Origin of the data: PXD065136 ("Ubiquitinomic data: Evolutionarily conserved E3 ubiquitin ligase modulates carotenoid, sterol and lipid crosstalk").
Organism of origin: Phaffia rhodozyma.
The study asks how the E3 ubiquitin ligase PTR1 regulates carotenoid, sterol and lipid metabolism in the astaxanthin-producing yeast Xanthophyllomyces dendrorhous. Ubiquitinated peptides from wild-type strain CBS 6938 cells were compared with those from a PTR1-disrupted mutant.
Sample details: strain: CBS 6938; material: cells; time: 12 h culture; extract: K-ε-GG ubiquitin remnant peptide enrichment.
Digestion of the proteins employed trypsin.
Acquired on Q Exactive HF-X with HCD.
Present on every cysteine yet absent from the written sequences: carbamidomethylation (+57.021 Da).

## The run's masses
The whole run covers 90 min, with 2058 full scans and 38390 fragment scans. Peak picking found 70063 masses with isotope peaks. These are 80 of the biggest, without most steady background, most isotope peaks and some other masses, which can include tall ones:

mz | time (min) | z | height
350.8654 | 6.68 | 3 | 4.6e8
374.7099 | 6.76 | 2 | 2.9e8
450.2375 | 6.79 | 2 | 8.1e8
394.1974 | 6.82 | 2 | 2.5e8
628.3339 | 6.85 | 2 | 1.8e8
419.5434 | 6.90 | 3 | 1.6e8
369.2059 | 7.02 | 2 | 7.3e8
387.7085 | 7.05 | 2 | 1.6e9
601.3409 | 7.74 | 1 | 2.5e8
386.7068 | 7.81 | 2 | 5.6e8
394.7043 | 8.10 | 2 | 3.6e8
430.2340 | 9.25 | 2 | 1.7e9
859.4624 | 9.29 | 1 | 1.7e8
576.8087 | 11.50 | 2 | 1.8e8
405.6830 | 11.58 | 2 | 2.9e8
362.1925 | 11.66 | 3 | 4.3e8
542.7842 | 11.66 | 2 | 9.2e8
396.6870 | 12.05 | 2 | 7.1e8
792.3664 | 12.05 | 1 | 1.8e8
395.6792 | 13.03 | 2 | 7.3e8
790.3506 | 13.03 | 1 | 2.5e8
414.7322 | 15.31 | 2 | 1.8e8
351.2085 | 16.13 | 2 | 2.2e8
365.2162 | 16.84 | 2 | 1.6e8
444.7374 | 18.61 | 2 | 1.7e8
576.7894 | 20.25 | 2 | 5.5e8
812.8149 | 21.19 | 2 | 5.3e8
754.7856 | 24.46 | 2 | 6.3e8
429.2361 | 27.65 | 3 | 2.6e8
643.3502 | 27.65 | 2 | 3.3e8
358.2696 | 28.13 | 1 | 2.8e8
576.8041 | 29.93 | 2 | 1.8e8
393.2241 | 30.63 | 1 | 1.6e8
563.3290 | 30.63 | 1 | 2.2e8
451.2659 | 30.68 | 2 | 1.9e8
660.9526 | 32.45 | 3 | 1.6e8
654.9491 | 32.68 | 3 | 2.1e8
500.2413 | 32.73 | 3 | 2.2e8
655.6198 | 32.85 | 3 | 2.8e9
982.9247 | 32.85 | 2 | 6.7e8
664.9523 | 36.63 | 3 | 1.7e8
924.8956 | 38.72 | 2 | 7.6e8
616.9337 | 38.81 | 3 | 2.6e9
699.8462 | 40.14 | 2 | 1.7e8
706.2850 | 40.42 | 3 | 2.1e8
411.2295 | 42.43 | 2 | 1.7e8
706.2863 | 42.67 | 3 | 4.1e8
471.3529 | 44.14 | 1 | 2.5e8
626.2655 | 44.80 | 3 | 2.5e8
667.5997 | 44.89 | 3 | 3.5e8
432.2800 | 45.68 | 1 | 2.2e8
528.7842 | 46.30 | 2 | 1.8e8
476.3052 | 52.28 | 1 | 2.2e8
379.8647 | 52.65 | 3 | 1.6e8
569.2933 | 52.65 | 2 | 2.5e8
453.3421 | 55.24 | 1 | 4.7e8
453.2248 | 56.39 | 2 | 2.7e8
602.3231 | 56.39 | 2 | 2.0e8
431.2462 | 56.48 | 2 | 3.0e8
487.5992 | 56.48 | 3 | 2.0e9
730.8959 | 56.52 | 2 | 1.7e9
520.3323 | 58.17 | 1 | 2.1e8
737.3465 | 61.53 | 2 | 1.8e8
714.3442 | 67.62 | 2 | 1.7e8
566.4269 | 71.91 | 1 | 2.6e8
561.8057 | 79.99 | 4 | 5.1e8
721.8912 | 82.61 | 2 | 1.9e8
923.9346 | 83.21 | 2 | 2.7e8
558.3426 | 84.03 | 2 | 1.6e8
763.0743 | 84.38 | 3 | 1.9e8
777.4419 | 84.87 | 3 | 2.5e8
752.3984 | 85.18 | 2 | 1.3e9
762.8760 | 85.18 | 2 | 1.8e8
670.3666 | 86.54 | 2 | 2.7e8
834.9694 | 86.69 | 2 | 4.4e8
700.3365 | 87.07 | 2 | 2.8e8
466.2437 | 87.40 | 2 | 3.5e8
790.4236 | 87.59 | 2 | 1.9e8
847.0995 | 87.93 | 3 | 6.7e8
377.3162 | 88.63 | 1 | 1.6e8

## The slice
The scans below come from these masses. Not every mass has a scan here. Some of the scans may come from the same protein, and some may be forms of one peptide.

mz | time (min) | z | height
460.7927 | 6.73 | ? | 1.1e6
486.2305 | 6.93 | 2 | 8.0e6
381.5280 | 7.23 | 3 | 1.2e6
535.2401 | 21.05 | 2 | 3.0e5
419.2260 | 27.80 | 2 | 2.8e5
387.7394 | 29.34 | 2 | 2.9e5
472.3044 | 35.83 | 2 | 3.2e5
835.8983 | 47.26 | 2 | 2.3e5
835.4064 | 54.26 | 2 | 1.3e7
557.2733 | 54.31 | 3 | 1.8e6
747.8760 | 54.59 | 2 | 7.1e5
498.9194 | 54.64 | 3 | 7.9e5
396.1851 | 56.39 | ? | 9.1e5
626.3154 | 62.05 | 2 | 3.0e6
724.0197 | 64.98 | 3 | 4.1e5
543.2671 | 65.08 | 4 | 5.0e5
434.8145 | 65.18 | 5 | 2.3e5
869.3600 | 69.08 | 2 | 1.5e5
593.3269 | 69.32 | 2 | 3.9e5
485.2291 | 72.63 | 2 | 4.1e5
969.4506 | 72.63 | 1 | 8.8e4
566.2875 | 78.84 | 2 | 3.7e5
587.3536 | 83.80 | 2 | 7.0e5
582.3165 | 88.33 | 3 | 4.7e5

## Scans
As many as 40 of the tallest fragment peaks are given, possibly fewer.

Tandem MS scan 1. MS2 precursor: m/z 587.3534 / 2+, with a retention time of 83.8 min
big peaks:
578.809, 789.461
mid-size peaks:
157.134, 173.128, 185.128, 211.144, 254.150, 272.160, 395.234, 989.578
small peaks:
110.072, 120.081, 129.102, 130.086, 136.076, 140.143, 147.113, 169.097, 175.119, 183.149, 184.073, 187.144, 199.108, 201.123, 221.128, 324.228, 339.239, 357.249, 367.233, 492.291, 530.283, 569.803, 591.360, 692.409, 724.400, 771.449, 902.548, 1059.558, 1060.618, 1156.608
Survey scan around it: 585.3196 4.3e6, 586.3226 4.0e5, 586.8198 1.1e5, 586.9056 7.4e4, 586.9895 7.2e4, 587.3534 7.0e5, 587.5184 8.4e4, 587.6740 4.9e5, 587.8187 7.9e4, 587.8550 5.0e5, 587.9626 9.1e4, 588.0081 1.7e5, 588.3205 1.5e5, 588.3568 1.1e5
Annotated peaks:
175.119  y1+
492.291  y4+
591.360  y5+
692.409  y6+
789.461  y7+
395.234  y7++
902.548  y8+
989.578  y9+
1060.618  y10+
185.128  b2+
272.160  b3+
771.449  y7-H2O+
254.150  b3-H2O+
367.233  b4-H2O+
157.134  a2+
173.128  internal-SL-CO
183.149  internal-LP-CO
199.108  internal-PT
201.123  internal-SL
211.144  internal-LP
120.081  imm F
Best match: IASLPTVVAFR (prob. 99%)
From: Thioredoxin-like protein (A0A0F7STV2, Phaffia rhodozyma)

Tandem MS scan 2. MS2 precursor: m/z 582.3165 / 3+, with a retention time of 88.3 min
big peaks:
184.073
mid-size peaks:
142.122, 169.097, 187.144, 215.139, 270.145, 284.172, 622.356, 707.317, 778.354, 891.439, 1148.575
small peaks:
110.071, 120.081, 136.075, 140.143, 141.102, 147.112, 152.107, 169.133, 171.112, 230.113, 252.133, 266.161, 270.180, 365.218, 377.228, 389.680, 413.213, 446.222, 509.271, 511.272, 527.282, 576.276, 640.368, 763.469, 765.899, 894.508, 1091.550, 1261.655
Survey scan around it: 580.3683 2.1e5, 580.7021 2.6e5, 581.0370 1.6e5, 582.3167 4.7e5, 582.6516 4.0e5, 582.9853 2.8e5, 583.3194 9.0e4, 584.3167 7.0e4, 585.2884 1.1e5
Annotated peaks:
147.112  y1+
284.172  y2+
413.213  y3+
576.276  y4+
707.317  y5+
778.354  y6+
389.680  y6++
891.439  y7+
446.222  y7++
1091.550  y9+
1148.575  y10+
1261.655  y11+
765.899  y14++
215.139  b2+
266.161  y2-H2O+
365.218  b4-H2O+
187.144  a2+
141.102  internal-PA-CO
169.097  internal-PA
171.112  internal-LG
252.133  internal-TPA-H2O
270.145  internal-TPA
527.282  internal-PATLGS
110.071  imm H
136.075  imm Y
Best match: LTPATLGSLIAMYEHK (prob. 99%)
From: Glucose-6-phosphate isomerase (A0A0F7SSV6, Phaffia rhodozyma)

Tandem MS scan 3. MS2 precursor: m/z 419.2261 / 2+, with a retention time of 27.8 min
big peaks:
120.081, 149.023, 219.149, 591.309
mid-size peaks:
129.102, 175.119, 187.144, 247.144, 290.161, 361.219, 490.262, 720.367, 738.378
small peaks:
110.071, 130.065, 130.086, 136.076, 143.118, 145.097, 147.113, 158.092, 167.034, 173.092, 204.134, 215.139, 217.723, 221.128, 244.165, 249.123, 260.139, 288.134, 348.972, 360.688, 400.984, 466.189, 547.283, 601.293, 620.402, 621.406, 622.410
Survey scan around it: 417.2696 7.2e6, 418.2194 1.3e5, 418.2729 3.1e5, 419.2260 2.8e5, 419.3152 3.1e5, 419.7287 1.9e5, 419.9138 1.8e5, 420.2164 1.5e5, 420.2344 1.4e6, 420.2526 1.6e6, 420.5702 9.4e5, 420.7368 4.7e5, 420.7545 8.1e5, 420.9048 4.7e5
Annotated peaks:
175.119  y1+
361.219  y3+
490.262  y4+
591.309  y5+
738.378  y6+
247.144  b2+
158.092  y1-NH3+
720.367  y6-H2O+
360.688  y6-H2O++
219.149  a2+
221.128  internal-FT-CO
249.123  internal-FT
120.081  imm F
Best match: VFTESVR (prob. 99%)
From: Glucose-6-phosphate isomerase (A0A0F7SSV6, Phaffia rhodozyma)

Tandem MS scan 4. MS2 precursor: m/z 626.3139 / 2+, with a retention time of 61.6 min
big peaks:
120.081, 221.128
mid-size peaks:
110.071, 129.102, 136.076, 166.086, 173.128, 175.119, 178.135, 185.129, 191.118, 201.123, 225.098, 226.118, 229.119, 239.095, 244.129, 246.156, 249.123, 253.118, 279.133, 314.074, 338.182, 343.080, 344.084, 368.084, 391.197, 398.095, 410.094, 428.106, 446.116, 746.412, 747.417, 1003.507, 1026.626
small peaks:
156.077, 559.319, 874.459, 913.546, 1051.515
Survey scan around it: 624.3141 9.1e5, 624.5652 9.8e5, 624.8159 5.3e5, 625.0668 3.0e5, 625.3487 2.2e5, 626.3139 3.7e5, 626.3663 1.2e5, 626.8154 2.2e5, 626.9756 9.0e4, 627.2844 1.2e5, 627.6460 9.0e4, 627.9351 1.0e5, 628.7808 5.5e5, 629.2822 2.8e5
Annotated peaks:
559.319  y5+
874.459  y8+
1003.507  y9+
249.123  b2+
129.102  y1-H2O+
244.129  y2-NH3+
221.128  a2+
120.081  imm F
Best match: TFESEVLNANK (prob. 90%)
From: Thioredoxin-like protein (A0A0F7STV2, Phaffia rhodozyma)

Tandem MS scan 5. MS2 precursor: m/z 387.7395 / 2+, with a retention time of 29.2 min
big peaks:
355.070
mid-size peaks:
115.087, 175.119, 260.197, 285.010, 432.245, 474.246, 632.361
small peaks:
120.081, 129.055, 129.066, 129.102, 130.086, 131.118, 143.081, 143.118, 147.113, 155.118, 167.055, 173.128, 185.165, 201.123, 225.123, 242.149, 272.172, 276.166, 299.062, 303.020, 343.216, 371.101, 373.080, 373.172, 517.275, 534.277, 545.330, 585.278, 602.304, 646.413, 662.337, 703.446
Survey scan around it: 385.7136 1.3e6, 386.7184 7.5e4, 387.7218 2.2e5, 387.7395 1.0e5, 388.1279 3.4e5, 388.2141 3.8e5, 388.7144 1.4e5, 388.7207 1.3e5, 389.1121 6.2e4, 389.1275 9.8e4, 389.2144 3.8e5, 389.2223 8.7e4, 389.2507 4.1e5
Annotated peaks:
147.113  y1+
260.197  y2+
646.413  y6+
129.066  b2+
129.102  y1-H2O+
130.086  y1-NH3+
343.216  y7-H2O++
Best match: AGSSLVLK (prob. 90%)
From: Glucose-6-phosphate isomerase (A0A0F7SSV6, Phaffia rhodozyma)

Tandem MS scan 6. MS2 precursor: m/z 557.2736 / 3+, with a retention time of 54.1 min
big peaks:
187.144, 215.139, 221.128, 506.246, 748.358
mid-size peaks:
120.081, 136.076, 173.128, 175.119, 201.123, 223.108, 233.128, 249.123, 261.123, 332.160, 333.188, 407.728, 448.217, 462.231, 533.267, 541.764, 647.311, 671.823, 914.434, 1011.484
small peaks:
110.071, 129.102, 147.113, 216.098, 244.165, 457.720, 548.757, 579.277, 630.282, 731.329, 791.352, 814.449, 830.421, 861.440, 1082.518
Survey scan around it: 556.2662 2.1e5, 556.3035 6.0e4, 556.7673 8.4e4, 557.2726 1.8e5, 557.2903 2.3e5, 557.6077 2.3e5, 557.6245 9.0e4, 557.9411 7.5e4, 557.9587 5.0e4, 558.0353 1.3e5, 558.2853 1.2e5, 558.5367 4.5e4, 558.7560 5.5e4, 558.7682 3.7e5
Annotated peaks:
175.119  y1+
333.188  y3+
462.231  y4+
533.267  y5+
647.311  y6+
748.358  y7+
861.440  y8+
249.123  b2+
579.277  b5+
223.108  y4-NH3++
630.282  y6-NH3+
731.329  y7-NH3+
332.160  b3-H2O+
791.352  b7-H2O+
221.128  a2+
120.081  imm F
Best match: TFTTQETITNAESAR (prob. 99%)
From: Glucose-6-phosphate isomerase (A0A0F7SSV6, Phaffia rhodozyma)

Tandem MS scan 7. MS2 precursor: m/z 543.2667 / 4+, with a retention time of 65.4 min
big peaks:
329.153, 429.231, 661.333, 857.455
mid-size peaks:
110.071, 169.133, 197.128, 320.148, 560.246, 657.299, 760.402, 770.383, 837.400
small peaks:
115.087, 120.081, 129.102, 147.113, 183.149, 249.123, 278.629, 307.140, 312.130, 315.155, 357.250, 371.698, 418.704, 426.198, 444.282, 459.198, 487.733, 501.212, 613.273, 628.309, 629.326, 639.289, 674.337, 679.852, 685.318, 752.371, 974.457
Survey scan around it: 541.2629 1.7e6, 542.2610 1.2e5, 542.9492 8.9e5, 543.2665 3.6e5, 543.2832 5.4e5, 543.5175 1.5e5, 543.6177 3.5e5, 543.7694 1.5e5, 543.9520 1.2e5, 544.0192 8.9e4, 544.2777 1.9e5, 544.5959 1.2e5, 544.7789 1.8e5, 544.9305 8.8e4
Annotated peaks:
674.337  y5+
837.400  y6+
974.457  y7+
487.733  y7++
629.326  y10++
679.852  y11++
110.071  imm H
120.081  imm F
Best match: VQGHDSSTTGLIHYFQSHR (prob. 90%)
From: Glucose-6-phosphate isomerase (A0A0F7SSV6, Phaffia rhodozyma)

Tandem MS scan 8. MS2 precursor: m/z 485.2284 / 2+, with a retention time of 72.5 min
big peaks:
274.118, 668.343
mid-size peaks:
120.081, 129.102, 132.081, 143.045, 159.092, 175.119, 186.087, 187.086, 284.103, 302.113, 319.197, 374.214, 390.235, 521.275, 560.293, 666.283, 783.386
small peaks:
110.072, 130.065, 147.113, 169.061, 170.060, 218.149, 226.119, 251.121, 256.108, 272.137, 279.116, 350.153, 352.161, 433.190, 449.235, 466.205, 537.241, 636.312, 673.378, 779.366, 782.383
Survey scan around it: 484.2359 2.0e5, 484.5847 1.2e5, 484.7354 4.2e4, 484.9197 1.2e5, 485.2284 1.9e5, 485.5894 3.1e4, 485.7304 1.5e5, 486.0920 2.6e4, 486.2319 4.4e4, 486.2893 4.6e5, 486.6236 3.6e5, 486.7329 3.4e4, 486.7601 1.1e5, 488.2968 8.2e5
Annotated peaks:
147.113  y1+
218.149  y2+
319.197  y3+
390.235  y4+
521.275  y5+
668.343  y6+
302.113  b2+
129.102  y1-H2O+
284.103  b2-H2O+
274.118  a2+
251.121  internal-FM-CO
279.116  internal-FM
350.153  internal-FMA
120.081  imm F
159.092  imm W
Best match: DWFMATAK (prob. 99%)
From: Glucose-6-phosphate isomerase (A0A0F7SSV6, Phaffia rhodozyma)

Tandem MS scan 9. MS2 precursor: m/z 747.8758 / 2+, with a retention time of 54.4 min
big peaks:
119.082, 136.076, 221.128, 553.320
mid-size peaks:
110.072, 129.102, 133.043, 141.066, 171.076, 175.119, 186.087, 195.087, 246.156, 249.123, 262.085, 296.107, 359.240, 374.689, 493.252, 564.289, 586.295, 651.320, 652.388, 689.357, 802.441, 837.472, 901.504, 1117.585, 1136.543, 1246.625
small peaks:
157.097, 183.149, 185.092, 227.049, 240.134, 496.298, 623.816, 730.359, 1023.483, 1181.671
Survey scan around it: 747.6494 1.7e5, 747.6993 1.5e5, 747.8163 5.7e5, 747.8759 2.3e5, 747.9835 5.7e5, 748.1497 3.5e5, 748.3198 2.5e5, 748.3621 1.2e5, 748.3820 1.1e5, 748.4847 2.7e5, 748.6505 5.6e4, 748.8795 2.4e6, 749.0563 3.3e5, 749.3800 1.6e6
Relative to scan 4, this peptide measures about 243.12 Da heavier. Shared peaks include scan 4's b2+. Moved by the same mass: scan 4's y5+ to 802.441 (y7+ here), y8+ to 1117.585 (y10+ here), y9+ to 1246.625 (y11+ here).
Annotated peaks:
689.357  y6+
802.441  y7+
901.504  y8+
1117.585  y10+
1246.625  y11+
623.816  y11++
249.123  b2+
129.102  y1-H2O+
221.128  a2+
Best match: TFESEVLNANKDK (prob. 90%)
From: Thioredoxin-like protein (A0A0F7STV2, Phaffia rhodozyma)

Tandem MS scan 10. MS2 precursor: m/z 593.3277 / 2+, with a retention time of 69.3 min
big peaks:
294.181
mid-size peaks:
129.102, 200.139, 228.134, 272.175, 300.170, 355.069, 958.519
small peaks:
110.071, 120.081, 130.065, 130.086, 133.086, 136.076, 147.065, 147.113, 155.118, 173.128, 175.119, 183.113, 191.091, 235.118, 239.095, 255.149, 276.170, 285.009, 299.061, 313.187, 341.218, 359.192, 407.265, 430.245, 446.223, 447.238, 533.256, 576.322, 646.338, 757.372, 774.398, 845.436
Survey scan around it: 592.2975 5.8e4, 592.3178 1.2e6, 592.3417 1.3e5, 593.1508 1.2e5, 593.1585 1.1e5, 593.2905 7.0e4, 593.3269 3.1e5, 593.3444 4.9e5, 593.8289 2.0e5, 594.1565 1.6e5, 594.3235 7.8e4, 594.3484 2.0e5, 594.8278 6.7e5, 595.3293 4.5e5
Annotated peaks:
147.113  y1+
359.192  y3+
446.223  y4+
533.256  y5+
646.338  y6+
774.398  y7+
845.436  y8+
958.519  y9+
228.134  b2+
341.218  b3+
129.102  y1-H2O+
130.086  y1-NH3+
757.372  y7-NH3+
200.139  a2+
313.187  internal-LAQ
Best match: NILAQLSSPDK (prob. 99%)
From: Glucose-6-phosphate isomerase (A0A0F7SSV6, Phaffia rhodozyma)

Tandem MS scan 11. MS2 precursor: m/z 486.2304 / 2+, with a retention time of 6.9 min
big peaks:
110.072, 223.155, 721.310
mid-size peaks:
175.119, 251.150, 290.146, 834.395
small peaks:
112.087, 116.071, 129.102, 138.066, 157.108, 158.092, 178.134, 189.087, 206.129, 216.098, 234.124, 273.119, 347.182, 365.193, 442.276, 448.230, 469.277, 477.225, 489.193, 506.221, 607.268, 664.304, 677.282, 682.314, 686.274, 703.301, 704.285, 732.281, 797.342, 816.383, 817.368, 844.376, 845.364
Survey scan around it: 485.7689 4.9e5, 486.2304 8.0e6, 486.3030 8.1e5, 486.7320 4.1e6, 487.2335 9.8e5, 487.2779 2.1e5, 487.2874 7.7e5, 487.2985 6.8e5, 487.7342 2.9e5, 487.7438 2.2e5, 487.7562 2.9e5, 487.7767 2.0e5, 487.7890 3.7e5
Annotated peaks:
175.119  y1+
290.146  y2+
506.221  y4+
607.268  y5+
721.310  y6+
834.395  y7+
251.150  b2+
365.193  b3+
682.314  b6+
797.342  b7+
157.108  y1-H2O+
158.092  y1-NH3+
273.119  y2-NH3+
489.193  y4-NH3+
703.301  y6-H2O+
704.285  y6-NH3+
816.383  y7-H2O+
817.368  y7-NH3+
347.182  b3-H2O+
448.230  b4-H2O+
664.304  b6-H2O+
223.155  a2+
477.225  precursor-H2O++
189.087  internal-TS
216.098  internal-NT
110.072  imm H
112.087  imm R-NH3
Best match: HINTSEDR (prob. 99%)
From: Glucose-6-phosphate isomerase (A0A0F7SSV6, Phaffia rhodozyma)

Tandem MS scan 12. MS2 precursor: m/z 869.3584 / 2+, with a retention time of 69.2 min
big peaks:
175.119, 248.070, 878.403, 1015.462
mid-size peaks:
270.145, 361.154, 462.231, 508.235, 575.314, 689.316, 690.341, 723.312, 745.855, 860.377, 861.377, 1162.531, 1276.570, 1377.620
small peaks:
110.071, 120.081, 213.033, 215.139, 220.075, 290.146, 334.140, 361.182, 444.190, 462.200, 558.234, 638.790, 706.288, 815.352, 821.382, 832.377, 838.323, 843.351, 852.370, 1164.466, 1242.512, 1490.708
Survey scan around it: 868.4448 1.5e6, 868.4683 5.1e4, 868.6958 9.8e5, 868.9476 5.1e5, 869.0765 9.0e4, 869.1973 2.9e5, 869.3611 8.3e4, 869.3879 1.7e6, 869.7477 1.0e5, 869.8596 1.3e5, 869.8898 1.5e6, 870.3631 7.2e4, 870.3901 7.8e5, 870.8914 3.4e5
Annotated peaks:
838.323  y8+
334.140  b3+
120.081  imm F
Best match: FADYFQQGDMESDGK (prob. 60%)
From: Glucose-6-phosphate isomerase (A0A0F7SSV6, Phaffia rhodozyma), if the peptide is right

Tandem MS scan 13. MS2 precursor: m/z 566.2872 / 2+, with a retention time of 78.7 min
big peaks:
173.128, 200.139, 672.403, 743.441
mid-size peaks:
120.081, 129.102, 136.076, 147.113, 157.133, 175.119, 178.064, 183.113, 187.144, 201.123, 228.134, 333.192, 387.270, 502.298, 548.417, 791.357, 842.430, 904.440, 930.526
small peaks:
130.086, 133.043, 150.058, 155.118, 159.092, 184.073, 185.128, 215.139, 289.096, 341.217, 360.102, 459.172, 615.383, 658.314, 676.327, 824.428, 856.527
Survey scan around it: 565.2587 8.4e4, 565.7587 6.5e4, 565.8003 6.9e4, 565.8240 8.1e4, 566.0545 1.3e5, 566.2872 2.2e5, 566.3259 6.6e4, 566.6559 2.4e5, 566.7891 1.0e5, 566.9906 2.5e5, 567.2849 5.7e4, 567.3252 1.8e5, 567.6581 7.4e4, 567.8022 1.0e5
Annotated peaks:
147.113  y1+
333.192  y2+
676.327  y5+
791.357  y6+
904.440  y7+
228.134  b2+
341.217  b3+
129.102  y1-H2O+
130.086  y1-NH3+
658.314  y5-H2O+
200.139  a2+
360.102  internal-DED
459.172  internal-DEDV
159.092  imm W
Best match: NLIDEDVWK (prob. 99%)
From: Glucose-6-phosphate isomerase (A0A0F7SSV6, Phaffia rhodozyma)

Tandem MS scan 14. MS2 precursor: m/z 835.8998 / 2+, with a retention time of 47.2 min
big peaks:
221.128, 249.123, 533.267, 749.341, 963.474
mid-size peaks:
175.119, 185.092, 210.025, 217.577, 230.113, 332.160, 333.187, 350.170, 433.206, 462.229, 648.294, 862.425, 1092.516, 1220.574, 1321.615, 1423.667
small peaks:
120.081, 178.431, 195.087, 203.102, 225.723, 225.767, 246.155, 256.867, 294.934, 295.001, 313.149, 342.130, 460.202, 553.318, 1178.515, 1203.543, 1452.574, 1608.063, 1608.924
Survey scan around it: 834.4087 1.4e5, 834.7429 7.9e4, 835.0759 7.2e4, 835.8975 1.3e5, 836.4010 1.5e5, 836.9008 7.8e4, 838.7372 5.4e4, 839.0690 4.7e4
Against scan 6, this peptide measures about 0.99 Da heavier. The peaks in common include scan 6's b2+, y1+, y3+, y4+ and y5+. Moved by the same mass: that scan's y6+ to 648.294, y7+ to 749.341, y8+ to 862.425.
Annotated peaks:
175.119  y1+
246.155  y2+
333.187  y3+
462.229  y4+
533.267  y5+
648.294  y6+
749.341  y7+
862.425  y8+
963.474  y9+
1092.516  y10+
1220.574  y11+
1321.615  y12+
249.123  b2+
350.170  b3+
1203.543  y11-NH3+
332.160  b3-H2O+
433.206  b4-H2O+
221.128  a2+
185.092  internal-TT-H2O
203.102  internal-TT
230.113  internal-TQ
460.202  internal-TTQE
120.081  imm F
Best match: TFTTQETITN[Deamidated]AESAR (prob. 99%)
From: Glucose-6-phosphate isomerase (A0A0F7SSV6, Phaffia rhodozyma)

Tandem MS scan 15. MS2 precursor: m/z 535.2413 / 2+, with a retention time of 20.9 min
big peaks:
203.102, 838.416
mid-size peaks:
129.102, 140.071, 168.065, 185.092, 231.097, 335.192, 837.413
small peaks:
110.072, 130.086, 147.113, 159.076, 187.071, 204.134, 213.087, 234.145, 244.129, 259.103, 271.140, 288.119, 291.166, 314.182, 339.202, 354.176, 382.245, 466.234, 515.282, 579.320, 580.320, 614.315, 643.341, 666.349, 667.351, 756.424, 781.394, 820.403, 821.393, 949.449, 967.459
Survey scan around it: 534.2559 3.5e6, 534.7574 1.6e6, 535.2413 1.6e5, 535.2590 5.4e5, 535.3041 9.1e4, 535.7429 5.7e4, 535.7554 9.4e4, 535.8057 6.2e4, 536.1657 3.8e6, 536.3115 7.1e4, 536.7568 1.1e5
Annotated peaks:
147.113  y1+
204.134  y2+
291.166  y3+
129.102  y1-H2O+
130.086  y1-NH3+
Best match: NRDDMFSGK (prob. 90%)
From: Glucose-6-phosphate isomerase (A0A0F7SSV6, Phaffia rhodozyma)
Likely also present: TEGNSLMTSK/2 at m/z 534.26, with b2+ 231.097, y2+ 234.145, b3+ 288.119, y3+ 335.192, y4+ 466.234, y5+ 579.320, y6+ 666.349, y8+ 837.413

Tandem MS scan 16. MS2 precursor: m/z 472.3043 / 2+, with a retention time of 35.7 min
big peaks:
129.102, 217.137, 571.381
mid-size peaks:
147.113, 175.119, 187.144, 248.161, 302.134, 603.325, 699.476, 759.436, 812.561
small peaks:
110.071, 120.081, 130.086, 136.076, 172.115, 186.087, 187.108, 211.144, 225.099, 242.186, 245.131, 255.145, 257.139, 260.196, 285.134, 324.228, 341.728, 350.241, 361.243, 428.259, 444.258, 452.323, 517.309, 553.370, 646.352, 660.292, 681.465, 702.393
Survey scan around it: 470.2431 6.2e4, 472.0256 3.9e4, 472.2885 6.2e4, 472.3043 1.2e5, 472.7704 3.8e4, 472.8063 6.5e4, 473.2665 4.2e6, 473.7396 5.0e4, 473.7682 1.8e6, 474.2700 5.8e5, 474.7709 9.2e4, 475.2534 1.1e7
Annotated peaks:
147.113  y1+
248.161  y2+
361.243  y3+
571.381  y5+
699.476  y6+
350.241  y6++
812.561  y7+
245.131  b2+
129.102  y1-H2O+
130.086  y1-NH3+
553.370  y5-H2O+
681.465  y6-H2O+
341.728  y6-NH3++
217.137  a2+
211.144  internal-PI
242.186  internal-LK
324.228  internal-PIL
452.323  internal-LKPI
Best match: MLKPILTK (prob. 99%)
From: Thioredoxin-like protein (A0A0F7STV2, Phaffia rhodozyma)

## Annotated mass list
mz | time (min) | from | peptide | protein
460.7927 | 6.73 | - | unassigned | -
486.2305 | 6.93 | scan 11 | HINTSEDR | Glucose-6-phosphate isomerase (A0A0F7SSV6)
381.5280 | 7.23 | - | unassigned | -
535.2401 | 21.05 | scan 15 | NRDDMFSGK | Glucose-6-phosphate isomerase (A0A0F7SSV6)
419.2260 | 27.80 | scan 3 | VFTESVR | Glucose-6-phosphate isomerase (A0A0F7SSV6)
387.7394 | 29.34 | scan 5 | AGSSLVLK | Glucose-6-phosphate isomerase (A0A0F7SSV6)
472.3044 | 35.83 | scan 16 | MLKPILTK | Thioredoxin-like protein (A0A0F7STV2)
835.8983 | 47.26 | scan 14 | TFTTQETITN[Deamidated]AESAR | Glucose-6-phosphate isomerase (A0A0F7SSV6)
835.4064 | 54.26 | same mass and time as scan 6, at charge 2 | TFTTQETITNAESAR | Glucose-6-phosphate isomerase (A0A0F7SSV6)
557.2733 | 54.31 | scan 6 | TFTTQETITNAESAR | Glucose-6-phosphate isomerase (A0A0F7SSV6)
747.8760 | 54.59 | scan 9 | TFESEVLNANKDK | Thioredoxin-like protein (A0A0F7STV2)
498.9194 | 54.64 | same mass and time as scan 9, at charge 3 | TFESEVLNANKDK | Thioredoxin-like protein (A0A0F7STV2)
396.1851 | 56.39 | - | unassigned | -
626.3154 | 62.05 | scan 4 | TFESEVLNANK | Thioredoxin-like protein (A0A0F7STV2)
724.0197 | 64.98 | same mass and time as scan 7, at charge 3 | VQGHDSSTTGLIHYFQSHR | Glucose-6-phosphate isomerase (A0A0F7SSV6)
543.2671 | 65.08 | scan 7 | VQGHDSSTTGLIHYFQSHR | Glucose-6-phosphate isomerase (A0A0F7SSV6)
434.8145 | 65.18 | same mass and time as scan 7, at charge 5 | VQGHDSSTTGLIHYFQSHR | Glucose-6-phosphate isomerase (A0A0F7SSV6)
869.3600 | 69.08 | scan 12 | FADYFQQGDMESDGK (uncertain) | Glucose-6-phosphate isomerase (A0A0F7SSV6), if the peptide is right
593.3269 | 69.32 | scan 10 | NILAQLSSPDK | Glucose-6-phosphate isomerase (A0A0F7SSV6)
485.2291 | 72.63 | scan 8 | DWFMATAK | Glucose-6-phosphate isomerase (A0A0F7SSV6)
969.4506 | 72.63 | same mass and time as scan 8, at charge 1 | DWFMATAK | Glucose-6-phosphate isomerase (A0A0F7SSV6)
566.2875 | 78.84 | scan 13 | NLIDEDVWK | Glucose-6-phosphate isomerase (A0A0F7SSV6)
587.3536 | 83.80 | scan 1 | IASLPTVVAFR | Thioredoxin-like protein (A0A0F7STV2)
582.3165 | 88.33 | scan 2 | LTPATLGSLIAMYEHK | Glucose-6-phosphate isomerase (A0A0F7SSV6)

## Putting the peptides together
- Scans 1, 4, 9 and 16: 4 peptides of Thioredoxin-like protein (A0A0F7STV2, Phaffia rhodozyma). These scans cover residues 38-50, 66-73 and 101-111 of its 136 residues.
- Scans 2, 3, 5, 6, 7, 8, 10, 11, 13, 14 and 15: 10 peptides of Glucose-6-phosphate isomerase (A0A0F7SSV6, Phaffia rhodozyma). These scans cover residues 21-28, 64-72, 86-102, 134-140, 215-237, 481-496 and 523-552 of its 553 residues. Scan 12 may belong here too.